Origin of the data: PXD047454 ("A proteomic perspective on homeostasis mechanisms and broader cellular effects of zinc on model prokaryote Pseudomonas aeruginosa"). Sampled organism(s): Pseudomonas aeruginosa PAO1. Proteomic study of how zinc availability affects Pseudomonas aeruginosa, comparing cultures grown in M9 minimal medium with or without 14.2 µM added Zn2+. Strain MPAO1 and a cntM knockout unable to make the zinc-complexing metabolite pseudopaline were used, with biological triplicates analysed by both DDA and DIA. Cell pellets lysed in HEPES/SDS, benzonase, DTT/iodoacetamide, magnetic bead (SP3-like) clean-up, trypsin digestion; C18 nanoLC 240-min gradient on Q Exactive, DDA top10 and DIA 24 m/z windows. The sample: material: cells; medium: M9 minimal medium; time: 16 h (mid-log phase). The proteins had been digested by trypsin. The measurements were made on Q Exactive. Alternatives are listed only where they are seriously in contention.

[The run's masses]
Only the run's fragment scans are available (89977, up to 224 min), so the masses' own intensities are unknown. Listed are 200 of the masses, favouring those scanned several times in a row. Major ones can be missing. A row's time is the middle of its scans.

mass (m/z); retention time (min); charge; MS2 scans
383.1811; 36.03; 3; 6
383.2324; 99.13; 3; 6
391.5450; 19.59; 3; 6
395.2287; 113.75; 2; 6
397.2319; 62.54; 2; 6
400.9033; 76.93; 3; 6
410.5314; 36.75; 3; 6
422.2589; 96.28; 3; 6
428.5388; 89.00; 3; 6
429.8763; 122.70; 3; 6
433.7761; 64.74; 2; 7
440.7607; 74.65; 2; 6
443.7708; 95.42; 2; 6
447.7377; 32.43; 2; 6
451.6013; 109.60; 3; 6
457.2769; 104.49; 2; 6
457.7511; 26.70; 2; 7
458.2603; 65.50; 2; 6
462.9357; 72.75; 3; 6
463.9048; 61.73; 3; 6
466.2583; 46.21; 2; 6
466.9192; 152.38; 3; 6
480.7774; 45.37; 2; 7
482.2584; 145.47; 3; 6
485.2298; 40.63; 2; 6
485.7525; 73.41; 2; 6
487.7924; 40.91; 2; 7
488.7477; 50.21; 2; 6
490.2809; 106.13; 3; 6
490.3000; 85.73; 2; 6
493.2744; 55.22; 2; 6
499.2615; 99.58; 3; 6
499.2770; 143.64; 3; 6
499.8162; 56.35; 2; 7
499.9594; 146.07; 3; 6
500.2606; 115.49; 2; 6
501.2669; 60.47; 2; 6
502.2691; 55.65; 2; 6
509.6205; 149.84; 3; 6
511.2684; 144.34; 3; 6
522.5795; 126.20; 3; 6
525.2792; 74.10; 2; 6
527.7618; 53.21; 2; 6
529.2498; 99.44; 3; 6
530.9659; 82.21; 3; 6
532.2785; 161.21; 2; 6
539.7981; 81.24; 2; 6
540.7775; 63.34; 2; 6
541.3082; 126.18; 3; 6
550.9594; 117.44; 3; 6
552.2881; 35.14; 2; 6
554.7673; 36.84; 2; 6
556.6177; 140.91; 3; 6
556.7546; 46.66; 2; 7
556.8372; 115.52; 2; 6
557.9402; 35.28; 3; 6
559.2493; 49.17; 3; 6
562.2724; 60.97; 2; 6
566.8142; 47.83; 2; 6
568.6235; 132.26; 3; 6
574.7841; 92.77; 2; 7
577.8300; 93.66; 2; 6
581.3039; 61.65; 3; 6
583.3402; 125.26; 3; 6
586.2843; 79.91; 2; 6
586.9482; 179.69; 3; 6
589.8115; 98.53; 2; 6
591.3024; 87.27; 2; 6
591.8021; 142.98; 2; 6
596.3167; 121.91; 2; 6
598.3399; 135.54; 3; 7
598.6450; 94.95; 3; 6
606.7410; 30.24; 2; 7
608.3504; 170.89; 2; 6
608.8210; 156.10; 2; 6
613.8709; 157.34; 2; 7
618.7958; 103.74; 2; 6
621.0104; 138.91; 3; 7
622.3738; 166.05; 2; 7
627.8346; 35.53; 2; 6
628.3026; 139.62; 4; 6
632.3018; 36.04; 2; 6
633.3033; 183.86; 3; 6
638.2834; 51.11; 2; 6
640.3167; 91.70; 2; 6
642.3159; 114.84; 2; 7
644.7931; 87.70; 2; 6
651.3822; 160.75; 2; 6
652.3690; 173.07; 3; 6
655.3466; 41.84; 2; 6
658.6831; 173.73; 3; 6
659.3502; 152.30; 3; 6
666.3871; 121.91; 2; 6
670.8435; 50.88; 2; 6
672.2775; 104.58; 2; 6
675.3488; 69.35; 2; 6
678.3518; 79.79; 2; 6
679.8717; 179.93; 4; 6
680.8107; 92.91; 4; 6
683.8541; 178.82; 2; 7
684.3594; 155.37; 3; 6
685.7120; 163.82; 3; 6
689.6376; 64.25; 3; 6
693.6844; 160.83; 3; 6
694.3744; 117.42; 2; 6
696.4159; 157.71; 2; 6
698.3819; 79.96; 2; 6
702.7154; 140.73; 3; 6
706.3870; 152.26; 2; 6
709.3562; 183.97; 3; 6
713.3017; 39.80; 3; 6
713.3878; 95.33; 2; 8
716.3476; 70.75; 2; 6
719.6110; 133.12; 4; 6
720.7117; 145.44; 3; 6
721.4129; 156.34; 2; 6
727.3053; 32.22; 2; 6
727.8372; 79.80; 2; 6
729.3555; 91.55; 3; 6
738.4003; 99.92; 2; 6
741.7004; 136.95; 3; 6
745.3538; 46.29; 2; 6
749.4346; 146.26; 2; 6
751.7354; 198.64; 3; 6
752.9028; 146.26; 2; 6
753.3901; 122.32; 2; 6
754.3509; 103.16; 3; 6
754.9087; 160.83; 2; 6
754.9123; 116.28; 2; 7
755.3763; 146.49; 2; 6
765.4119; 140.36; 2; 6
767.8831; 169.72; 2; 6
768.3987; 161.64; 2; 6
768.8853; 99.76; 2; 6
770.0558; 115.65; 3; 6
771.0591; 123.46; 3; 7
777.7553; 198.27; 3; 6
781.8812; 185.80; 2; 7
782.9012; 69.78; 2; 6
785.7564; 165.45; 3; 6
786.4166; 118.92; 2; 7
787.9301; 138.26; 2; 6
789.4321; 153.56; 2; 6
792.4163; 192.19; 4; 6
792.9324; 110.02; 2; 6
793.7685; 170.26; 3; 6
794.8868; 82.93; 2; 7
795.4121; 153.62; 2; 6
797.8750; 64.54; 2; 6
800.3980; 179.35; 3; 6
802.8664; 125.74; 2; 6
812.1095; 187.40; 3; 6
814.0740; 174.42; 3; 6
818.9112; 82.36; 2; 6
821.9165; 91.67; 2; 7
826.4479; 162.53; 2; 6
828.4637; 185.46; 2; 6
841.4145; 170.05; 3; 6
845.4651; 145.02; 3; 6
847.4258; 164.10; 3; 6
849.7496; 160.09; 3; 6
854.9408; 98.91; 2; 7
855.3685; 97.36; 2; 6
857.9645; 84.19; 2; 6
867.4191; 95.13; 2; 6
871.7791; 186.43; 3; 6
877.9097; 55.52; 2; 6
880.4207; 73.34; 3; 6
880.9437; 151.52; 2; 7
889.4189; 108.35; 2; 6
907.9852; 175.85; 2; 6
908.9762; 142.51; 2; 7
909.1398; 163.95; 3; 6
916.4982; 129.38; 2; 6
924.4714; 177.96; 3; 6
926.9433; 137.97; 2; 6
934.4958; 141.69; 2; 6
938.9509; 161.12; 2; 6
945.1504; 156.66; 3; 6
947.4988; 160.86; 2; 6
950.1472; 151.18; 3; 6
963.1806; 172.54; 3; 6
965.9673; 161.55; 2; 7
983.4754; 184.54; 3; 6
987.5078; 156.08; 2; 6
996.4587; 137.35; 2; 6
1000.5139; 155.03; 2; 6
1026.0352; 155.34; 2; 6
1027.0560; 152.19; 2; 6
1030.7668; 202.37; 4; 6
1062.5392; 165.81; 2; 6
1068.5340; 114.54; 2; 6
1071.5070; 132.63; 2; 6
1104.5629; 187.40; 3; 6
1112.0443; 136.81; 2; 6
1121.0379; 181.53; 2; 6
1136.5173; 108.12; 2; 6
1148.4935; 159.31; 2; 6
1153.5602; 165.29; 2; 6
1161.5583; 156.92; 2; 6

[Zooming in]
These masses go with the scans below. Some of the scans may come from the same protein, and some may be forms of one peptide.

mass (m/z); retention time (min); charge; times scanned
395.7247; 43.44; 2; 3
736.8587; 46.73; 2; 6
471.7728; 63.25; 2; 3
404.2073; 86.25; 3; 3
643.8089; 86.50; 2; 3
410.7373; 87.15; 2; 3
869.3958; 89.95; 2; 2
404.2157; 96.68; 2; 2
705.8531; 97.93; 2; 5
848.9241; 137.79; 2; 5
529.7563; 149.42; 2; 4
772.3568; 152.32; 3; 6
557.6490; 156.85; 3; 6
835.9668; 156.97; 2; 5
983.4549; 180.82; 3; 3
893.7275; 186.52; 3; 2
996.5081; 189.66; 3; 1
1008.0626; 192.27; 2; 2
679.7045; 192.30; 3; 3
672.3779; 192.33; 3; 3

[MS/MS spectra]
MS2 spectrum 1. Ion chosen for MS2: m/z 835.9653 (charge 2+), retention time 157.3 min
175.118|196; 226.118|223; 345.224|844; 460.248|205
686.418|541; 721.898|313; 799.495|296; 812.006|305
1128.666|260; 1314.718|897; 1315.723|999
What each peak is:
y1+: 175.118
y3+: 345.224
y4+: 460.248
y6+: 686.418
y7+: 799.495
y10+: 1128.666
y12+: 1314.718
y12+ iso1: 1315.723
Match: LDKGETDLILIDLGR (confidence 99%)

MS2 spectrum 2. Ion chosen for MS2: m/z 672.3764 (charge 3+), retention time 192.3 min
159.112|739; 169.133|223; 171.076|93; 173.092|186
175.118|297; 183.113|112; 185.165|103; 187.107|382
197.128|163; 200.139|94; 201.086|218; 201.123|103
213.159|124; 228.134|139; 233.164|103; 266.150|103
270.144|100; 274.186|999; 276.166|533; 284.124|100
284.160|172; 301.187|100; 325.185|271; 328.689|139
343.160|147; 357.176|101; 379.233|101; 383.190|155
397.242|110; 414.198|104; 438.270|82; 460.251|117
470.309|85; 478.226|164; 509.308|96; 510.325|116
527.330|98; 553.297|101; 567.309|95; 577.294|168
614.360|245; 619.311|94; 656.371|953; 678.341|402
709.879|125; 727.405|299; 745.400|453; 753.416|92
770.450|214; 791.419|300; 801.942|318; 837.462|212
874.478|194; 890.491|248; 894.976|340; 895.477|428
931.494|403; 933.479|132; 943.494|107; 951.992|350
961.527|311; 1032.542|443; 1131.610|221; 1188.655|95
What each peak is:
y1+: 175.118
y2+: 274.186
y4+: 460.251
y6+: 656.371
y6++: 328.689
y7+: 727.405
y8+: 874.478
y9+: 931.494
y10+: 1032.542
y11+: 1131.610
b2+: 187.107
b3-H2O+: 270.144
b4-H2O+: 357.176
b6-H2O+: 553.297
b8-H2O+: 753.416
a2+: 159.112
internal SPV-H2O: 266.150
internal SPV: 284.160
internal PVAD: 383.190
internal PVSL: 397.242
internal PVSLI: 510.325
Match: SVTSPVSLIVTGFAPVADVR (confidence 99%)
Likely interfering peptide: AETAFVPLNIAVLTVSDTR, charge 3, m/z 673.03; its peaks: b2+ 201.086, y2+ 276.166, y4+ 478.226, y5+ 577.294, b6+ 619.311, y6+ 678.341, y7+ 791.419, y8+ 890.491, y9+ 961.527, y11+ 1188.655

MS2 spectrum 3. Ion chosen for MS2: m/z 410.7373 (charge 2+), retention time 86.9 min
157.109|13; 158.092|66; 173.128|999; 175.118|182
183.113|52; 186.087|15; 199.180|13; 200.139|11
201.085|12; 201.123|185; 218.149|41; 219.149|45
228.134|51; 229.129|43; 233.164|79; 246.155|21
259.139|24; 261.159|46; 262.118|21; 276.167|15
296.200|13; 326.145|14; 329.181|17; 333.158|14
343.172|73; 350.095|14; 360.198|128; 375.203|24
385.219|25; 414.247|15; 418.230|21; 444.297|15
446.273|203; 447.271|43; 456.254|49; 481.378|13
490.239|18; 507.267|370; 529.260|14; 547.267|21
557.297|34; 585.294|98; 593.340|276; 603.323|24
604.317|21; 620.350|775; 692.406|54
What each peak is:
y1+: 175.118
y2+: 246.155
y3+: 360.198
y4+: 507.267
y5+: 620.350
b2+: 201.123
y1-H2O+: 157.109
y1-NH3+: 158.092
y2-NH3+: 229.129
y3-NH3+: 343.172
y4-NH3+: 490.239
y5-NH3+: 603.323
b2-H2O+: 183.113
b3-H2O+: 296.200
a2+: 173.128
internal NA: 186.087
internal LF-CO: 233.164
internal LF: 261.159
internal FN: 262.118
Match: SILFNAR (confidence 98%)
Likely interfering peptide: GAVFGLTR, charge 2, m/z 410.74; its peaks: b3+ 228.134, y2+ 276.167, b4+ 375.203, y4+ 446.273, y5+ 593.340, y6+ 692.406

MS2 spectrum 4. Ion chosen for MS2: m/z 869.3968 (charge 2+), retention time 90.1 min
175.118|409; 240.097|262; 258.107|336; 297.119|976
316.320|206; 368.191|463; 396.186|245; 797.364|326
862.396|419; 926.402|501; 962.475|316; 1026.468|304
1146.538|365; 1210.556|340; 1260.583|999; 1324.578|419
What each peak is:
y1+: 175.118
y7+: 797.364
y8+: 926.402
y11+: 1210.556
y12+: 1324.578
b2+: 258.107
b2-H2O+: 240.097
b3-H2O+: 297.119
b4-H2O+: 396.186
Match: EQGVNGQVEM[+15.9949]AAAFDR (confidence 90%)

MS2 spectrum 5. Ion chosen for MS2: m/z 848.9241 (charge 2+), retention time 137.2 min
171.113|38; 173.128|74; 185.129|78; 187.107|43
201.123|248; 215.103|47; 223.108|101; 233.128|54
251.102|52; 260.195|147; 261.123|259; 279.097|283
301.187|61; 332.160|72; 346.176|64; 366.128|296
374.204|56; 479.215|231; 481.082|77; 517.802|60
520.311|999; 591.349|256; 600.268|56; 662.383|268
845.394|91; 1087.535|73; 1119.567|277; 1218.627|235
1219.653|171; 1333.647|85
What each peak is:
y2+: 260.195
y4+: 520.311
y5+: 591.349
y6+: 662.383
y10+: 1119.567
y11+: 1218.627
y12+: 1333.647
b2+: 201.123
b4+: 479.215
b3-H2O+: 346.176
a2+: 173.128
internal IA: 185.129
internal DV-CO: 187.107
internal DV: 215.103
internal SY-CO: 223.108
internal PY-CO: 233.128
internal SY: 251.102
internal PY: 261.123
internal YD: 279.097
internal APY: 332.160
internal SYD: 366.128
internal PYI: 374.204
Match: LSYDVNDDIAAPYIK (confidence 99%)

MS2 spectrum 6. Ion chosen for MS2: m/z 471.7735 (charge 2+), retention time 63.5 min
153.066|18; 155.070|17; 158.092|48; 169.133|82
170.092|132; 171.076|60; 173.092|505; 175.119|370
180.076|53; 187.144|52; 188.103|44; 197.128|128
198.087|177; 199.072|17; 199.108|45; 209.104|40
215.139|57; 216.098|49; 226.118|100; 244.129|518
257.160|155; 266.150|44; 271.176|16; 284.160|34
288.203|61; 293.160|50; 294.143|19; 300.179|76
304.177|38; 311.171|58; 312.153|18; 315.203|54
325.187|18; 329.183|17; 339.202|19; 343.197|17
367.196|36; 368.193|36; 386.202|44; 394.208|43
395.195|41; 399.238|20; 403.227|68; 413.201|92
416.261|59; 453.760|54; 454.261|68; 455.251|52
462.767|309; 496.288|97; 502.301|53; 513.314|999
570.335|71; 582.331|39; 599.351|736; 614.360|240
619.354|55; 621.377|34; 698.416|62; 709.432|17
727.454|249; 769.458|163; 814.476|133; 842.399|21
What each peak is:
y1+: 175.119
y2+: 288.203
y3+: 416.261
y4+: 513.314
y4++: 257.160
y5+: 614.360
y7+: 814.476
b2+: 216.098
b3+: 329.183
y1-NH3+: 158.092
y2-NH3+: 271.176
y3-NH3+: 399.238
y4-NH3+: 496.288
y6-H2O+: 709.432
b2-H2O+: 198.087
b2-NH3+: 199.072
b3-H2O+: 311.171
b3-NH3+: 312.153
b4-NH3+: 413.201
a2+: 188.103
p-H2O++: 462.767
internal LT-CO: 187.144
internal LT-H2O: 197.128
internal TP: 199.108
internal LT: 215.139
internal PQ: 226.118
internal PQL: 339.202
Match: QSLTPQLR (confidence 99%)

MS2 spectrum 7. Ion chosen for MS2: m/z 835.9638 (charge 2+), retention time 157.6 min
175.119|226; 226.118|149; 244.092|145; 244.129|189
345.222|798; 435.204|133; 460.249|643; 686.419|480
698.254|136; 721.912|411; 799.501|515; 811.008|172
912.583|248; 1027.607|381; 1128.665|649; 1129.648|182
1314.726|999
The same precursor as scan 1 and at about the same time. Shared peaks include scan 1's y1+, y3+, y4+, y6+, y7+, y10+ and y12+.
What each peak is:
y1+: 175.119
y3+: 345.222
y4+: 460.249
y6+: 686.419
y7+: 799.501
y8+: 912.583
y9+: 1027.607
y10+: 1128.665
y12+: 1314.726
y13++: 721.912
internal DK: 244.129
Match: LDKGETDLILIDLGR (confidence 90%)

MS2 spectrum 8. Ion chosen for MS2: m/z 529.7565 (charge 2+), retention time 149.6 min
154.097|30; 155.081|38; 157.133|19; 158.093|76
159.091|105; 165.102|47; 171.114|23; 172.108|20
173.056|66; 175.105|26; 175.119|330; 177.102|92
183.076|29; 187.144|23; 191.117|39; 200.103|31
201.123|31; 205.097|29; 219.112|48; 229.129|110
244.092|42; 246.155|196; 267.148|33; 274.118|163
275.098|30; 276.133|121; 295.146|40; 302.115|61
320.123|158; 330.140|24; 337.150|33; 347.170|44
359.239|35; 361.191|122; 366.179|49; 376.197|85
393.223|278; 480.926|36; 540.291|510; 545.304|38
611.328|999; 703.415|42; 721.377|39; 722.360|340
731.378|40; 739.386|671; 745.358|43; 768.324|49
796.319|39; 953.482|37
What each peak is:
y1+: 175.119
y2+: 246.155
y3+: 393.223
y4+: 540.291
y5+: 611.328
y6+: 739.386
b2+: 173.056
b3+: 320.123
y1-NH3+: 158.093
y2-NH3+: 229.129
y3-NH3+: 376.197
y6-NH3+: 722.360
b3-H2O+: 302.115
internal QA-CO: 172.108
internal GF-CO: 177.102
internal AF-CO: 191.117
internal QA: 200.103
internal GF: 205.097
internal AF: 219.112
internal FF-CO: 267.148
internal FQ: 276.133
internal FF: 295.146
internal FQA: 347.170
internal AFF: 366.179
Match: DGFQAFFAR (confidence 99%)

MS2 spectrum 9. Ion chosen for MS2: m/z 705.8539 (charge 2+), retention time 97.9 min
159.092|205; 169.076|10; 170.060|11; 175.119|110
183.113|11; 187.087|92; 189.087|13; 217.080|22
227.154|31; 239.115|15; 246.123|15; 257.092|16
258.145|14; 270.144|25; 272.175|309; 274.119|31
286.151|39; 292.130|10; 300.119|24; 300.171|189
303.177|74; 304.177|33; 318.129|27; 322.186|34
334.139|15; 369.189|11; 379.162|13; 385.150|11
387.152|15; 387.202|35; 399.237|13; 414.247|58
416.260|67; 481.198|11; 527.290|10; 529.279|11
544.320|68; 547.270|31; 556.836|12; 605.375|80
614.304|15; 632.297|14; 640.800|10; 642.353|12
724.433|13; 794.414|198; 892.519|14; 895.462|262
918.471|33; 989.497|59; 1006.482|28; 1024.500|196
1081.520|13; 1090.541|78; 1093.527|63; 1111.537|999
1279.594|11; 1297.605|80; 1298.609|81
What each peak is:
y1+: 175.119
y2+: 303.177
y3+: 416.260
y4+: 544.320
y6+: 794.414
y7+: 895.462
y8+: 1024.500
y9+: 1111.537
y10+: 1297.605
b2+: 300.171
b3+: 387.202
y2-NH3+: 286.151
y3-NH3+: 399.237
y4-NH3+: 527.290
y9-H2O+: 1093.527
y9-H2O++: 547.270
y10-H2O+: 1279.594
y10-NH3++: 640.800
b3-H2O+: 369.189
a2+: 272.175
internal TS: 189.087
internal SE: 217.080
internal WS-CO: 246.123
internal WS: 274.119
internal YQ: 292.130
internal SET-H2O: 300.119
internal SET: 318.129
internal SYQ: 379.162
imm. W: 159.092
y10+ iso1: 1298.609
Match: IWSETSYQIQR (confidence 99%)

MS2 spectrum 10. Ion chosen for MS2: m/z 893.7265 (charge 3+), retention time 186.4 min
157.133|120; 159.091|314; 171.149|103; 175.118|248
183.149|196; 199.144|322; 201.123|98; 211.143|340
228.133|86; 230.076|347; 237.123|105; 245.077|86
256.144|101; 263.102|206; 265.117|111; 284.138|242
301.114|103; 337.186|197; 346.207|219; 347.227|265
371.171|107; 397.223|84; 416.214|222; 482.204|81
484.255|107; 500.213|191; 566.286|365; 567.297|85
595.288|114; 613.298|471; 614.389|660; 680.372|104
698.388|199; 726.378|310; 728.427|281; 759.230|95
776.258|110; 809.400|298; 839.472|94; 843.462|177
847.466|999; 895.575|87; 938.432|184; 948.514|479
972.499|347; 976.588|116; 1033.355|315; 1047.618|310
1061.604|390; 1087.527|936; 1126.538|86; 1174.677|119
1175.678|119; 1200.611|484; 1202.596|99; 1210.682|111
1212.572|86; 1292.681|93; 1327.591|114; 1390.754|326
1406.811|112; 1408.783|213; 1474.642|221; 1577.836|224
What each peak is:
y3+: 347.227
y6+: 614.389
y7+: 728.427
y8+: 843.462
y9+: 972.499
y10+: 1087.527
y11+: 1200.611
b2+: 230.076
b3+: 301.114
b7+: 776.258
b9+: 1033.355
b7-NH3+: 759.230
Match: DNADC[+57.0215]AEQEFDALLDEDNPGLSIK (confidence 90%)

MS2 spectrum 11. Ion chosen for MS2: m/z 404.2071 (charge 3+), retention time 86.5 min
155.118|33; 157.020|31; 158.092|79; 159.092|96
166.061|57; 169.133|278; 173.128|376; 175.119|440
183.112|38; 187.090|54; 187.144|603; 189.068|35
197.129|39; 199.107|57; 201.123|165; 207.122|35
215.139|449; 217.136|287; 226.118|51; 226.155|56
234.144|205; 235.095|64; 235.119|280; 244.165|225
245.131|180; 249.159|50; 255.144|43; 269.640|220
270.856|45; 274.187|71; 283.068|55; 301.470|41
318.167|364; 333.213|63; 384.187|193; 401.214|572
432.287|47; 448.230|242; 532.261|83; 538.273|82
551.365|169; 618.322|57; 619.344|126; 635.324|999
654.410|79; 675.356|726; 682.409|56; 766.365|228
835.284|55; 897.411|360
What each peak is:
y1+: 175.119
y3+: 401.214
y4+: 538.273
y4++: 269.640
y5+: 635.324
y5++: 318.167
y6+: 766.365
y7+: 897.411
b2+: 201.123
y1-NH3+: 158.092
y3-NH3+: 384.187
b2-H2O+: 183.112
a2+: 173.128
internal TI-CO: 187.144
internal TI-H2O: 197.129
internal PH-CO: 207.122
internal TI: 215.139
internal IM-CO: 217.136
internal PH: 235.119
internal IM: 245.131
Match: VTIMMPHPER (confidence 99%)

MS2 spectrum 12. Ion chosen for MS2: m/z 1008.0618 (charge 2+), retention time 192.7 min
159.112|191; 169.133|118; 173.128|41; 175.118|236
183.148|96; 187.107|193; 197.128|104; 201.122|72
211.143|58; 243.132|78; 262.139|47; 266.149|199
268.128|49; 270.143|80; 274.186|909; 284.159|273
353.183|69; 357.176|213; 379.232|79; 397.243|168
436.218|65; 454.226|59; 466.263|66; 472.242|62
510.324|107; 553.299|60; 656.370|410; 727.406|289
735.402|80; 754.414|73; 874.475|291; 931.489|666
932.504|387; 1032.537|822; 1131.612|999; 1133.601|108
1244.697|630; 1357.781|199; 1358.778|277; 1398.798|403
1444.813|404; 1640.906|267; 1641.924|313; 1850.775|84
Same neutral mass as scan 2, in a different charge state and at about the same time. Recurring here: that scan's y1+, y2+, y6+, y7+, y8+, y9+, y10+ and y11+.
What each peak is:
y1+: 175.118
y2+: 274.186
y6+: 656.370
y7+: 727.406
y8+: 874.475
y9+: 931.489
y10+: 1032.537
y11+: 1131.612
y12+: 1244.697
y13+: 1357.781
y14+: 1444.813
b2+: 187.107
b5+: 472.242
b3-H2O+: 270.143
b4-H2O+: 357.176
b5-H2O+: 454.226
b6-H2O+: 553.299
a2+: 159.112
internal PV-CO: 169.133
internal VT-CO: 173.128
internal PV: 197.128
internal VT: 201.122
internal SPV-H2O: 266.149
internal SPV: 284.159
internal PVSL: 397.243
internal PVSLI: 510.324
y13+ iso1: 1358.778
Match: SVTSPVSLIVTGFAPVADVR (confidence 99%)

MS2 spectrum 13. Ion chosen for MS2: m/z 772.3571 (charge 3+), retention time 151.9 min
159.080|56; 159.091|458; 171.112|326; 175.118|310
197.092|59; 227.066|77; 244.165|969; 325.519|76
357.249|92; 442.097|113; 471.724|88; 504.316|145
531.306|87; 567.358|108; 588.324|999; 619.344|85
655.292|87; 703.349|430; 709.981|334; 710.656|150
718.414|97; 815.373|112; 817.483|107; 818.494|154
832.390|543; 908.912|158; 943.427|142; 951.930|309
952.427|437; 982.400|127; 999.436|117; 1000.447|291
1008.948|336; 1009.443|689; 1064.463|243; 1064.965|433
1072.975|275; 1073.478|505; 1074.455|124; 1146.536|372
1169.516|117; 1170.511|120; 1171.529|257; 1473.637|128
What each peak is:
y1+: 175.118
y4+: 531.306
y5+: 588.324
y6+: 703.349
y7+: 832.390
y9+: 1146.536
y12+: 1473.637
y13++: 815.373
y15++: 951.930
y16++: 1008.948
y17++: 1072.975
b2+: 171.112
b10+: 1169.516
y8-NH3+: 943.427
y8-H2O++: 471.724
y16-NH3++: 1000.447
y17-NH3++: 1064.463
imm. W: 159.091
y15++ iso1: 952.427
y16++ iso1: 1009.443
y17-NH3++ iso1: 1064.965
y17++ iso1: 1073.478
b10+ iso1: 1170.511
Match: AVQNSWRPDDWQEDGGWLR (confidence 99%)

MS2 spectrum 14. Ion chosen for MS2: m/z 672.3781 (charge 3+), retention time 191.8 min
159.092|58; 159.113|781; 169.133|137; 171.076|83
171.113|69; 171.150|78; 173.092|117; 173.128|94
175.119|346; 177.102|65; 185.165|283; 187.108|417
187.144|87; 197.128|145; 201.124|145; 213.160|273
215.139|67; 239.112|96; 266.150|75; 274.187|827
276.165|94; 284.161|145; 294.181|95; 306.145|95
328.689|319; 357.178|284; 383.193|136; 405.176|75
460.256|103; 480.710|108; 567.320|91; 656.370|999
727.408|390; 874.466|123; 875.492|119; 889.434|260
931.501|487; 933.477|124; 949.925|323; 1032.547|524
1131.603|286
Same neutral mass as scan 12, at another charge. Recurring here: that scan's y1+, y2+, y6+, y7+, y8+, y9+, y10+ and y11+.
What each peak is:
y1+: 175.119
y2+: 274.187
y4+: 460.256
y6+: 656.370
y6++: 328.689
y7+: 727.408
y8+: 874.466
y9+: 931.501
y10+: 1032.547
y11+: 1131.603
b2+: 187.108
b4-H2O+: 357.178
a2+: 159.113
internal PV-CO: 169.133
internal VA: 171.113
internal VT-CO: 173.128
internal IV-CO: 185.165
internal PV: 197.128
internal VT: 201.124
internal IV: 213.160
internal SPV-H2O: 266.150
internal SPV: 284.161
internal TGF: 306.145
internal PVAD: 383.193
Match: SVTSPVSLIVTGFAPVADVR (confidence 99%)

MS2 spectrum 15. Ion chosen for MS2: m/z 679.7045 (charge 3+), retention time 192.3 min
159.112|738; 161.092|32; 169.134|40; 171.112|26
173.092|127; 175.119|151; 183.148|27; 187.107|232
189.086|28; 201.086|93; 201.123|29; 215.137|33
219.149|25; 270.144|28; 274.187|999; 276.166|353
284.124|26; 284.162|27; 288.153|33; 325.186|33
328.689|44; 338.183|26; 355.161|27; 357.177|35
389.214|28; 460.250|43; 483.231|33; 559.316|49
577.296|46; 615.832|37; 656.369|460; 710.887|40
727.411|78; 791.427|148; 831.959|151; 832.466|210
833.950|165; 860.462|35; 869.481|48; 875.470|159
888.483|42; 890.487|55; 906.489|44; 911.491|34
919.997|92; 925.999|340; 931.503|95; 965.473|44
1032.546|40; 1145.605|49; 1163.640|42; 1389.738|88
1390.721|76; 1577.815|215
What each peak is: no ion series assigned
Match: no reliable match

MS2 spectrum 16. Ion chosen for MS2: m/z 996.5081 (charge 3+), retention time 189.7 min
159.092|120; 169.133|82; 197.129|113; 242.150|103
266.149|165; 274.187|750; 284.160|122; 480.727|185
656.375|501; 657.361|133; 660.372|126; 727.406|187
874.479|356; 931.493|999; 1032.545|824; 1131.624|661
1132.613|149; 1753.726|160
Against scan 14, the neutral mass is about 972.39 Da heavier. Recurring here: that scan's y2+, y6+, y7+, y8+, y9+, y10+ and y11+.
What each peak is:
y2+: 274.187
y6+: 656.375
y7+: 727.406
y8+: 874.479
y9+: 931.493
y10+: 1032.545
y11+: 1131.624
internal PV-CO: 169.133
internal PV: 197.129
internal SPV-H2O: 266.149
internal SPV: 284.160
imm. W: 159.092
Match: WQDNGEDKSVTSPVSLIVTGFAPVADVR (confidence 90%)

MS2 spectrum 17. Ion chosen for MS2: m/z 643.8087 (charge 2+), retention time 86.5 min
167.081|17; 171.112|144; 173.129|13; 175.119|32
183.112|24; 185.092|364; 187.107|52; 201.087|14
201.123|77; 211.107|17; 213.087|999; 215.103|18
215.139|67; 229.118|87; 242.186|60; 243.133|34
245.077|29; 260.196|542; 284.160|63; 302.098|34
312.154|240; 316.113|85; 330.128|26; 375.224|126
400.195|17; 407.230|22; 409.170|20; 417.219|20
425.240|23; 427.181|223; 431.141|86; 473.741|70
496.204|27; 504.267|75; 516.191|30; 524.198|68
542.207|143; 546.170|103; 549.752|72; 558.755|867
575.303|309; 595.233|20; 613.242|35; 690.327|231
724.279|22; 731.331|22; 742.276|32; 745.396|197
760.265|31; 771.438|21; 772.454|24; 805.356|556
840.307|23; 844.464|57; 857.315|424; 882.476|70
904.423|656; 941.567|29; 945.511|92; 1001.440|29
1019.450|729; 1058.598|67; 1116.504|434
What each peak is:
y2+: 260.196
y3+: 375.224
y4+: 504.267
y5+: 575.303
y6+: 690.327
y7+: 805.356
y8+: 904.423
y9+: 1019.450
y10+: 1116.504
y10++: 558.755
b2+: 171.112
y2-H2O+: 242.186
y9-H2O+: 1001.440
y10-H2O++: 549.752
internal PD-CO: 185.092
internal DV-CO: 187.107
internal AE: 201.087
internal DL-CO: 201.123
internal PD: 213.087
internal DV: 215.103
internal DL: 229.118
internal ED: 245.077
internal DDA: 302.098
internal VPD: 312.154
internal DAE: 316.113
internal DVD: 330.128
internal PDVD: 427.181
internal DDAE: 431.141
internal PDVDD: 542.207
internal PDVDDA: 613.242
Match: AVPDVDDAEDLK (confidence 99%)

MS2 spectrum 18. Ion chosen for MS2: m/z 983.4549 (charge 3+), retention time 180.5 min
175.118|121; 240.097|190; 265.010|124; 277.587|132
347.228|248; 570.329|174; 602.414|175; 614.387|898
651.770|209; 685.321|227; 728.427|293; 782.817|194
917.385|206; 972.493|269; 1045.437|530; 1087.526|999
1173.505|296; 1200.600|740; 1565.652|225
Compared with scan 10, the neutral mass is about 269.19 Da heavier. Shared peaks include scan 10's y3+, y6+, y7+, y9+, y10+ and y11+. Moved by the same mass: that scan's b7+ to 1045.437 (b9+ here).
What each peak is:
y3+: 347.228
y6+: 614.387
y7+: 728.427
y9+: 972.493
y10+: 1087.526
y11+: 1200.600
b6+: 685.321
b9+: 1045.437
b10+: 1173.505
b11++: 651.770
b13++: 782.817
Match: LRDNADC[+57.0215]AEQEFDALLDEDNPGLSIK (confidence 90%)

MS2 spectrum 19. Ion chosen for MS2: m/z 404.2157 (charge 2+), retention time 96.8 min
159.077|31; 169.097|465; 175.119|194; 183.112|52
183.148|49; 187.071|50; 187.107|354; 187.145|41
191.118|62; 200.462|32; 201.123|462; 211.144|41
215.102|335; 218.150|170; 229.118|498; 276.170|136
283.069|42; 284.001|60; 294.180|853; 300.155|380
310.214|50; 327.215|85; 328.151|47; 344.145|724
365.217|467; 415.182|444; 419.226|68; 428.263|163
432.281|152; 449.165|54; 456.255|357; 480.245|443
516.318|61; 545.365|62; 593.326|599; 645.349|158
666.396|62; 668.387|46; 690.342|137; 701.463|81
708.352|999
What each peak is:
y2+: 294.180
y3+: 365.217
y4+: 480.245
y5+: 593.326
y6+: 708.352
b2+: 215.102
y2-H2O+: 276.170
y6-H2O+: 690.342
a2+: 187.107
internal DA-CO: 159.077
internal DA: 187.071
internal DL-CO: 201.123
internal DL: 229.118
internal LDA: 300.155
internal DLD: 344.145
internal DLDA: 415.182
Match: VDLDAFK (confidence 99%)
Likely interfering peptide: RVAEPLITLAK, charge 3, m/z 404.26; its peaks: y2+ 218.150, b3+ 327.215, y4+ 432.281, b4+ 456.255, y5+ 545.365

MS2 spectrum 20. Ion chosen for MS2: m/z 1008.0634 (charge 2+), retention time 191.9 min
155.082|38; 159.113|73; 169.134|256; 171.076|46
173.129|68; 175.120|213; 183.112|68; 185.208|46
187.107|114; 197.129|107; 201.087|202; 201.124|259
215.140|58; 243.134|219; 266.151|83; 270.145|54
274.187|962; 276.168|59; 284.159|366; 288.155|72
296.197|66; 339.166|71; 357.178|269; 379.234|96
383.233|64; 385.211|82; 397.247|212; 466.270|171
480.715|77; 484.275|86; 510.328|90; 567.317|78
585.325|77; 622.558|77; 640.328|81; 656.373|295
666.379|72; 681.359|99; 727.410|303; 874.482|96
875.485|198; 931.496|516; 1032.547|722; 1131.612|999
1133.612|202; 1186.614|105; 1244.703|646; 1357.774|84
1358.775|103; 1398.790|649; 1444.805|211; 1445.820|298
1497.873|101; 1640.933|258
Same neutral mass as scan 14, in a different charge state and at about the same time. Recurring here: scan 14's y1+, y2+, y6+, y7+, y8+, y9+, y10+ and y11+.
What each peak is:
y1+: 175.120
y2+: 274.187
y6+: 656.373
y7+: 727.410
y8+: 874.482
y9+: 931.496
y10+: 1032.547
y11+: 1131.612
y12+: 1244.703
y13+: 1357.774
y14+: 1444.805
y16+: 1640.933
b2+: 187.107
b3+: 288.155
b3-H2O+: 270.145
b4-H2O+: 357.178
b7-H2O+: 640.328
a2+: 159.113
internal PV-CO: 169.134
internal VT-CO: 173.129
internal VT-H2O: 183.112
internal PV: 197.129
internal VT: 201.124
internal SPV-H2O: 266.151
internal SPV: 284.159
internal PVSL: 397.247
internal PVSLI: 510.328
y13+ iso1: 1358.775
y14+ iso1: 1445.820
Match: SVTSPVSLIVTGFAPVADVR (confidence 99%)

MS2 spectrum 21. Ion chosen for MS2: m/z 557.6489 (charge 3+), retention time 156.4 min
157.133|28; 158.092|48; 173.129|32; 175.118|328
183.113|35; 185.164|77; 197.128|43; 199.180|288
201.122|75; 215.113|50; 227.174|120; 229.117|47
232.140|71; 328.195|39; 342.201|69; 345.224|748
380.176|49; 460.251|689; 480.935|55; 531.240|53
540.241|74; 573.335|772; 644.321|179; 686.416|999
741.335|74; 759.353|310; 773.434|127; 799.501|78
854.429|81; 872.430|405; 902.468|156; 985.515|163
The same neutral mass as scan 1, at another charge. Recurring here: that scan's y1+, y3+, y4+, y6+ and y7+.
What each peak is:
y1+: 175.118
y2+: 232.140
y3+: 345.224
y4+: 460.251
y5+: 573.335
y6+: 686.416
y7+: 799.501
b2+: 229.117
b6+: 644.321
b7+: 759.353
b7++: 380.176
b8+: 872.430
b9+: 985.515
y1-NH3+: 158.092
y2-NH3+: 215.113
y3-NH3+: 328.195
b7-H2O+: 741.335
b8-H2O+: 854.429
a2+: 201.122
internal LI-CO: 199.180
internal LI: 227.174
internal DLI: 342.201
Match: LDKGETDLILIDLGR (confidence 99%)

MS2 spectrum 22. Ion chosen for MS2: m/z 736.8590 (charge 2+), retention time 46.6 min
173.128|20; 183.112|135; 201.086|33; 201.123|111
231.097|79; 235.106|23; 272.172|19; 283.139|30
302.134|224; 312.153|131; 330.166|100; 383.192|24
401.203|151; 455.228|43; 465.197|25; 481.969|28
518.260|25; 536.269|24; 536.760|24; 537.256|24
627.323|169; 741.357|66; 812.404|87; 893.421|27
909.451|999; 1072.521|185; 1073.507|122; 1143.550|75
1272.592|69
What each peak is:
y2+: 272.172
y6+: 627.323
y7+: 741.357
y8+: 812.404
y9+: 909.451
y9++: 455.228
y10+: 1072.521
y10++: 536.760
y11+: 1143.550
y12+: 1272.592
b2+: 201.123
b3+: 330.166
b4+: 401.203
b2-H2O+: 183.112
b3-H2O+: 312.153
b4-H2O+: 383.192
a2+: 173.128
internal EA: 201.086
internal TE: 231.097
internal AY: 235.106
internal PAN: 283.139
internal TEA: 302.134
internal TEAY: 465.197
y10++ iso1: 537.256
Match: VTEAYPANPNGSPR (confidence 99%)

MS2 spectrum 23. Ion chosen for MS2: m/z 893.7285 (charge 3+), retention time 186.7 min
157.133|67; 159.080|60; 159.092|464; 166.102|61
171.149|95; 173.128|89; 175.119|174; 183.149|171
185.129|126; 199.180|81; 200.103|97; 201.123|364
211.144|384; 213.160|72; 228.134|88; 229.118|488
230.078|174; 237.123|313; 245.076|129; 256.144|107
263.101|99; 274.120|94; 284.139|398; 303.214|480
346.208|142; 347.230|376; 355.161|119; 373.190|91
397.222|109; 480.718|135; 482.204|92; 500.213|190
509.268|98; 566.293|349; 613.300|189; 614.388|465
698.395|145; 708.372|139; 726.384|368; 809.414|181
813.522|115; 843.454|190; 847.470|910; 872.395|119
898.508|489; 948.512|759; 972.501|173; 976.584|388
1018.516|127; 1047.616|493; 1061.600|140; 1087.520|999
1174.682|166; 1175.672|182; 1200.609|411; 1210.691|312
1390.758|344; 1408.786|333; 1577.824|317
The same precursor as scan 10 and at about the same time. Recurring here: that scan's b2+, y3+, y6+, y8+, y9+, y10+ and y11+.
What each peak is:
y3+: 347.230
y6+: 614.388
y8+: 843.454
y9+: 972.501
y10+: 1087.520
y11+: 1200.609
b2+: 230.078
Match: DNADC[+57.0215]AEQEFDALLDEDNPGLSIK (confidence 90%)

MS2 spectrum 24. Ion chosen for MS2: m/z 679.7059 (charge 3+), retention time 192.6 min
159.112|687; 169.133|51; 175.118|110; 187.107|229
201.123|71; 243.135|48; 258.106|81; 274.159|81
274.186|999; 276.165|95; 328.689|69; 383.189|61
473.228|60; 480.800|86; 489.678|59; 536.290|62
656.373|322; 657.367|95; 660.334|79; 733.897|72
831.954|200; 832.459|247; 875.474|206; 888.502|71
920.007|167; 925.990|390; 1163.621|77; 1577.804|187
What each peak is: no ion series assigned
Match: no reliable match

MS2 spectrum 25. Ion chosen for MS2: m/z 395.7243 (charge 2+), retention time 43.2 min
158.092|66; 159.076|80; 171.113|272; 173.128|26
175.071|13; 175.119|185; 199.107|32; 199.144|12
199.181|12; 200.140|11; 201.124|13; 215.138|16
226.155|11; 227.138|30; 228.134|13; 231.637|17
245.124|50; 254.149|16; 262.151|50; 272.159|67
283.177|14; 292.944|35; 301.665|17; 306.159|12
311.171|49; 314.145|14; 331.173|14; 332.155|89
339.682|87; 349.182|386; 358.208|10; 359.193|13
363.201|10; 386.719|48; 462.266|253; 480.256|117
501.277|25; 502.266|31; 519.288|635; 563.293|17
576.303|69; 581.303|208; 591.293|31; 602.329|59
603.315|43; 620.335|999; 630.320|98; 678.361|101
What each peak is:
y1+: 175.119
y2+: 262.151
y3+: 349.182
y4+: 462.266
y4++: 231.637
y5+: 519.288
y6+: 620.335
b2+: 171.113
b3+: 272.159
y1-NH3+: 158.092
y2-NH3+: 245.124
y3-H2O+: 331.173
y3-NH3+: 332.155
y5-H2O+: 501.277
y5-NH3+: 502.266
y6-H2O+: 602.329
y6-NH3+: 603.315
y6-H2O++: 301.665
y7-H2O++: 358.208
b3-H2O+: 254.149
b4-H2O+: 311.171
p-H2O++: 386.719
internal TG: 159.076
internal LS-CO: 173.128
internal SS: 175.071
internal LS: 201.124
internal IT: 215.138
internal TGLS: 359.193
Match: GITGLSSR (confidence 99%)

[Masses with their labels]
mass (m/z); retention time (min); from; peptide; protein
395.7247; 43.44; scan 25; GITGLSSR; purL
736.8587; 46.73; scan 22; VTEAYPANPNGSPR; purL
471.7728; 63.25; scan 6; QSLTPQLR; purL
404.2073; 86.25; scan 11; VTIMMPHPER; purL
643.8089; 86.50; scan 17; AVPDVDDAEDLK; purL
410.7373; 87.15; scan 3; SILFNAR; purL
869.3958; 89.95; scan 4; EQGVNGQVEM[+15.9949]AAAFDR; purL
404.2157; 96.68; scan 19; VDLDAFK; purL
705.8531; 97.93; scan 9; IWSETSYQIQR; purL
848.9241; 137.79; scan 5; LSYDVNDDIAAPYIK; purL
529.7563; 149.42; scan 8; DGFQAFFAR; purL
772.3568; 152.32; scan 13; AVQNSWRPDDWQEDGGWLR; purL
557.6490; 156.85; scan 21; LDKGETDLILIDLGR; purL
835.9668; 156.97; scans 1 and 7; LDKGETDLILIDLGR; purL
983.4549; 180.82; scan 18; LRDNADC[+57.0215]AEQEFDALLDEDNPGLSIK; purL
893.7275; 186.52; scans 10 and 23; DNADC[+57.0215]AEQEFDALLDEDNPGLSIK; purL
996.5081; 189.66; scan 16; WQDNGEDKSVTSPVSLIVTGFAPVADVR; purL
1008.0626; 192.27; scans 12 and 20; SVTSPVSLIVTGFAPVADVR; purL
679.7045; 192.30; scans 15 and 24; not assigned; -
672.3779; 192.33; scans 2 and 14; SVTSPVSLIVTGFAPVADVR; purL

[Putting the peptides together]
- Scans 1, 2, 3, 4, 5, 6, 7, 8, 9, 10, 11, 12, 13, 14, 16, 17, 18, 19, 20, 21, 22, 23 and 25: 17 peptides of Phosphoribosylformylglycinamidine synthase (purL, Q9HXN2). These scans cover residues 783-833, 853-864, 987-1038, 1050-1065, 1083-1089, 1112-1118, 1121-1129, 1232-1253, 1257-1266 and 1270-1288 of its 1298 residues.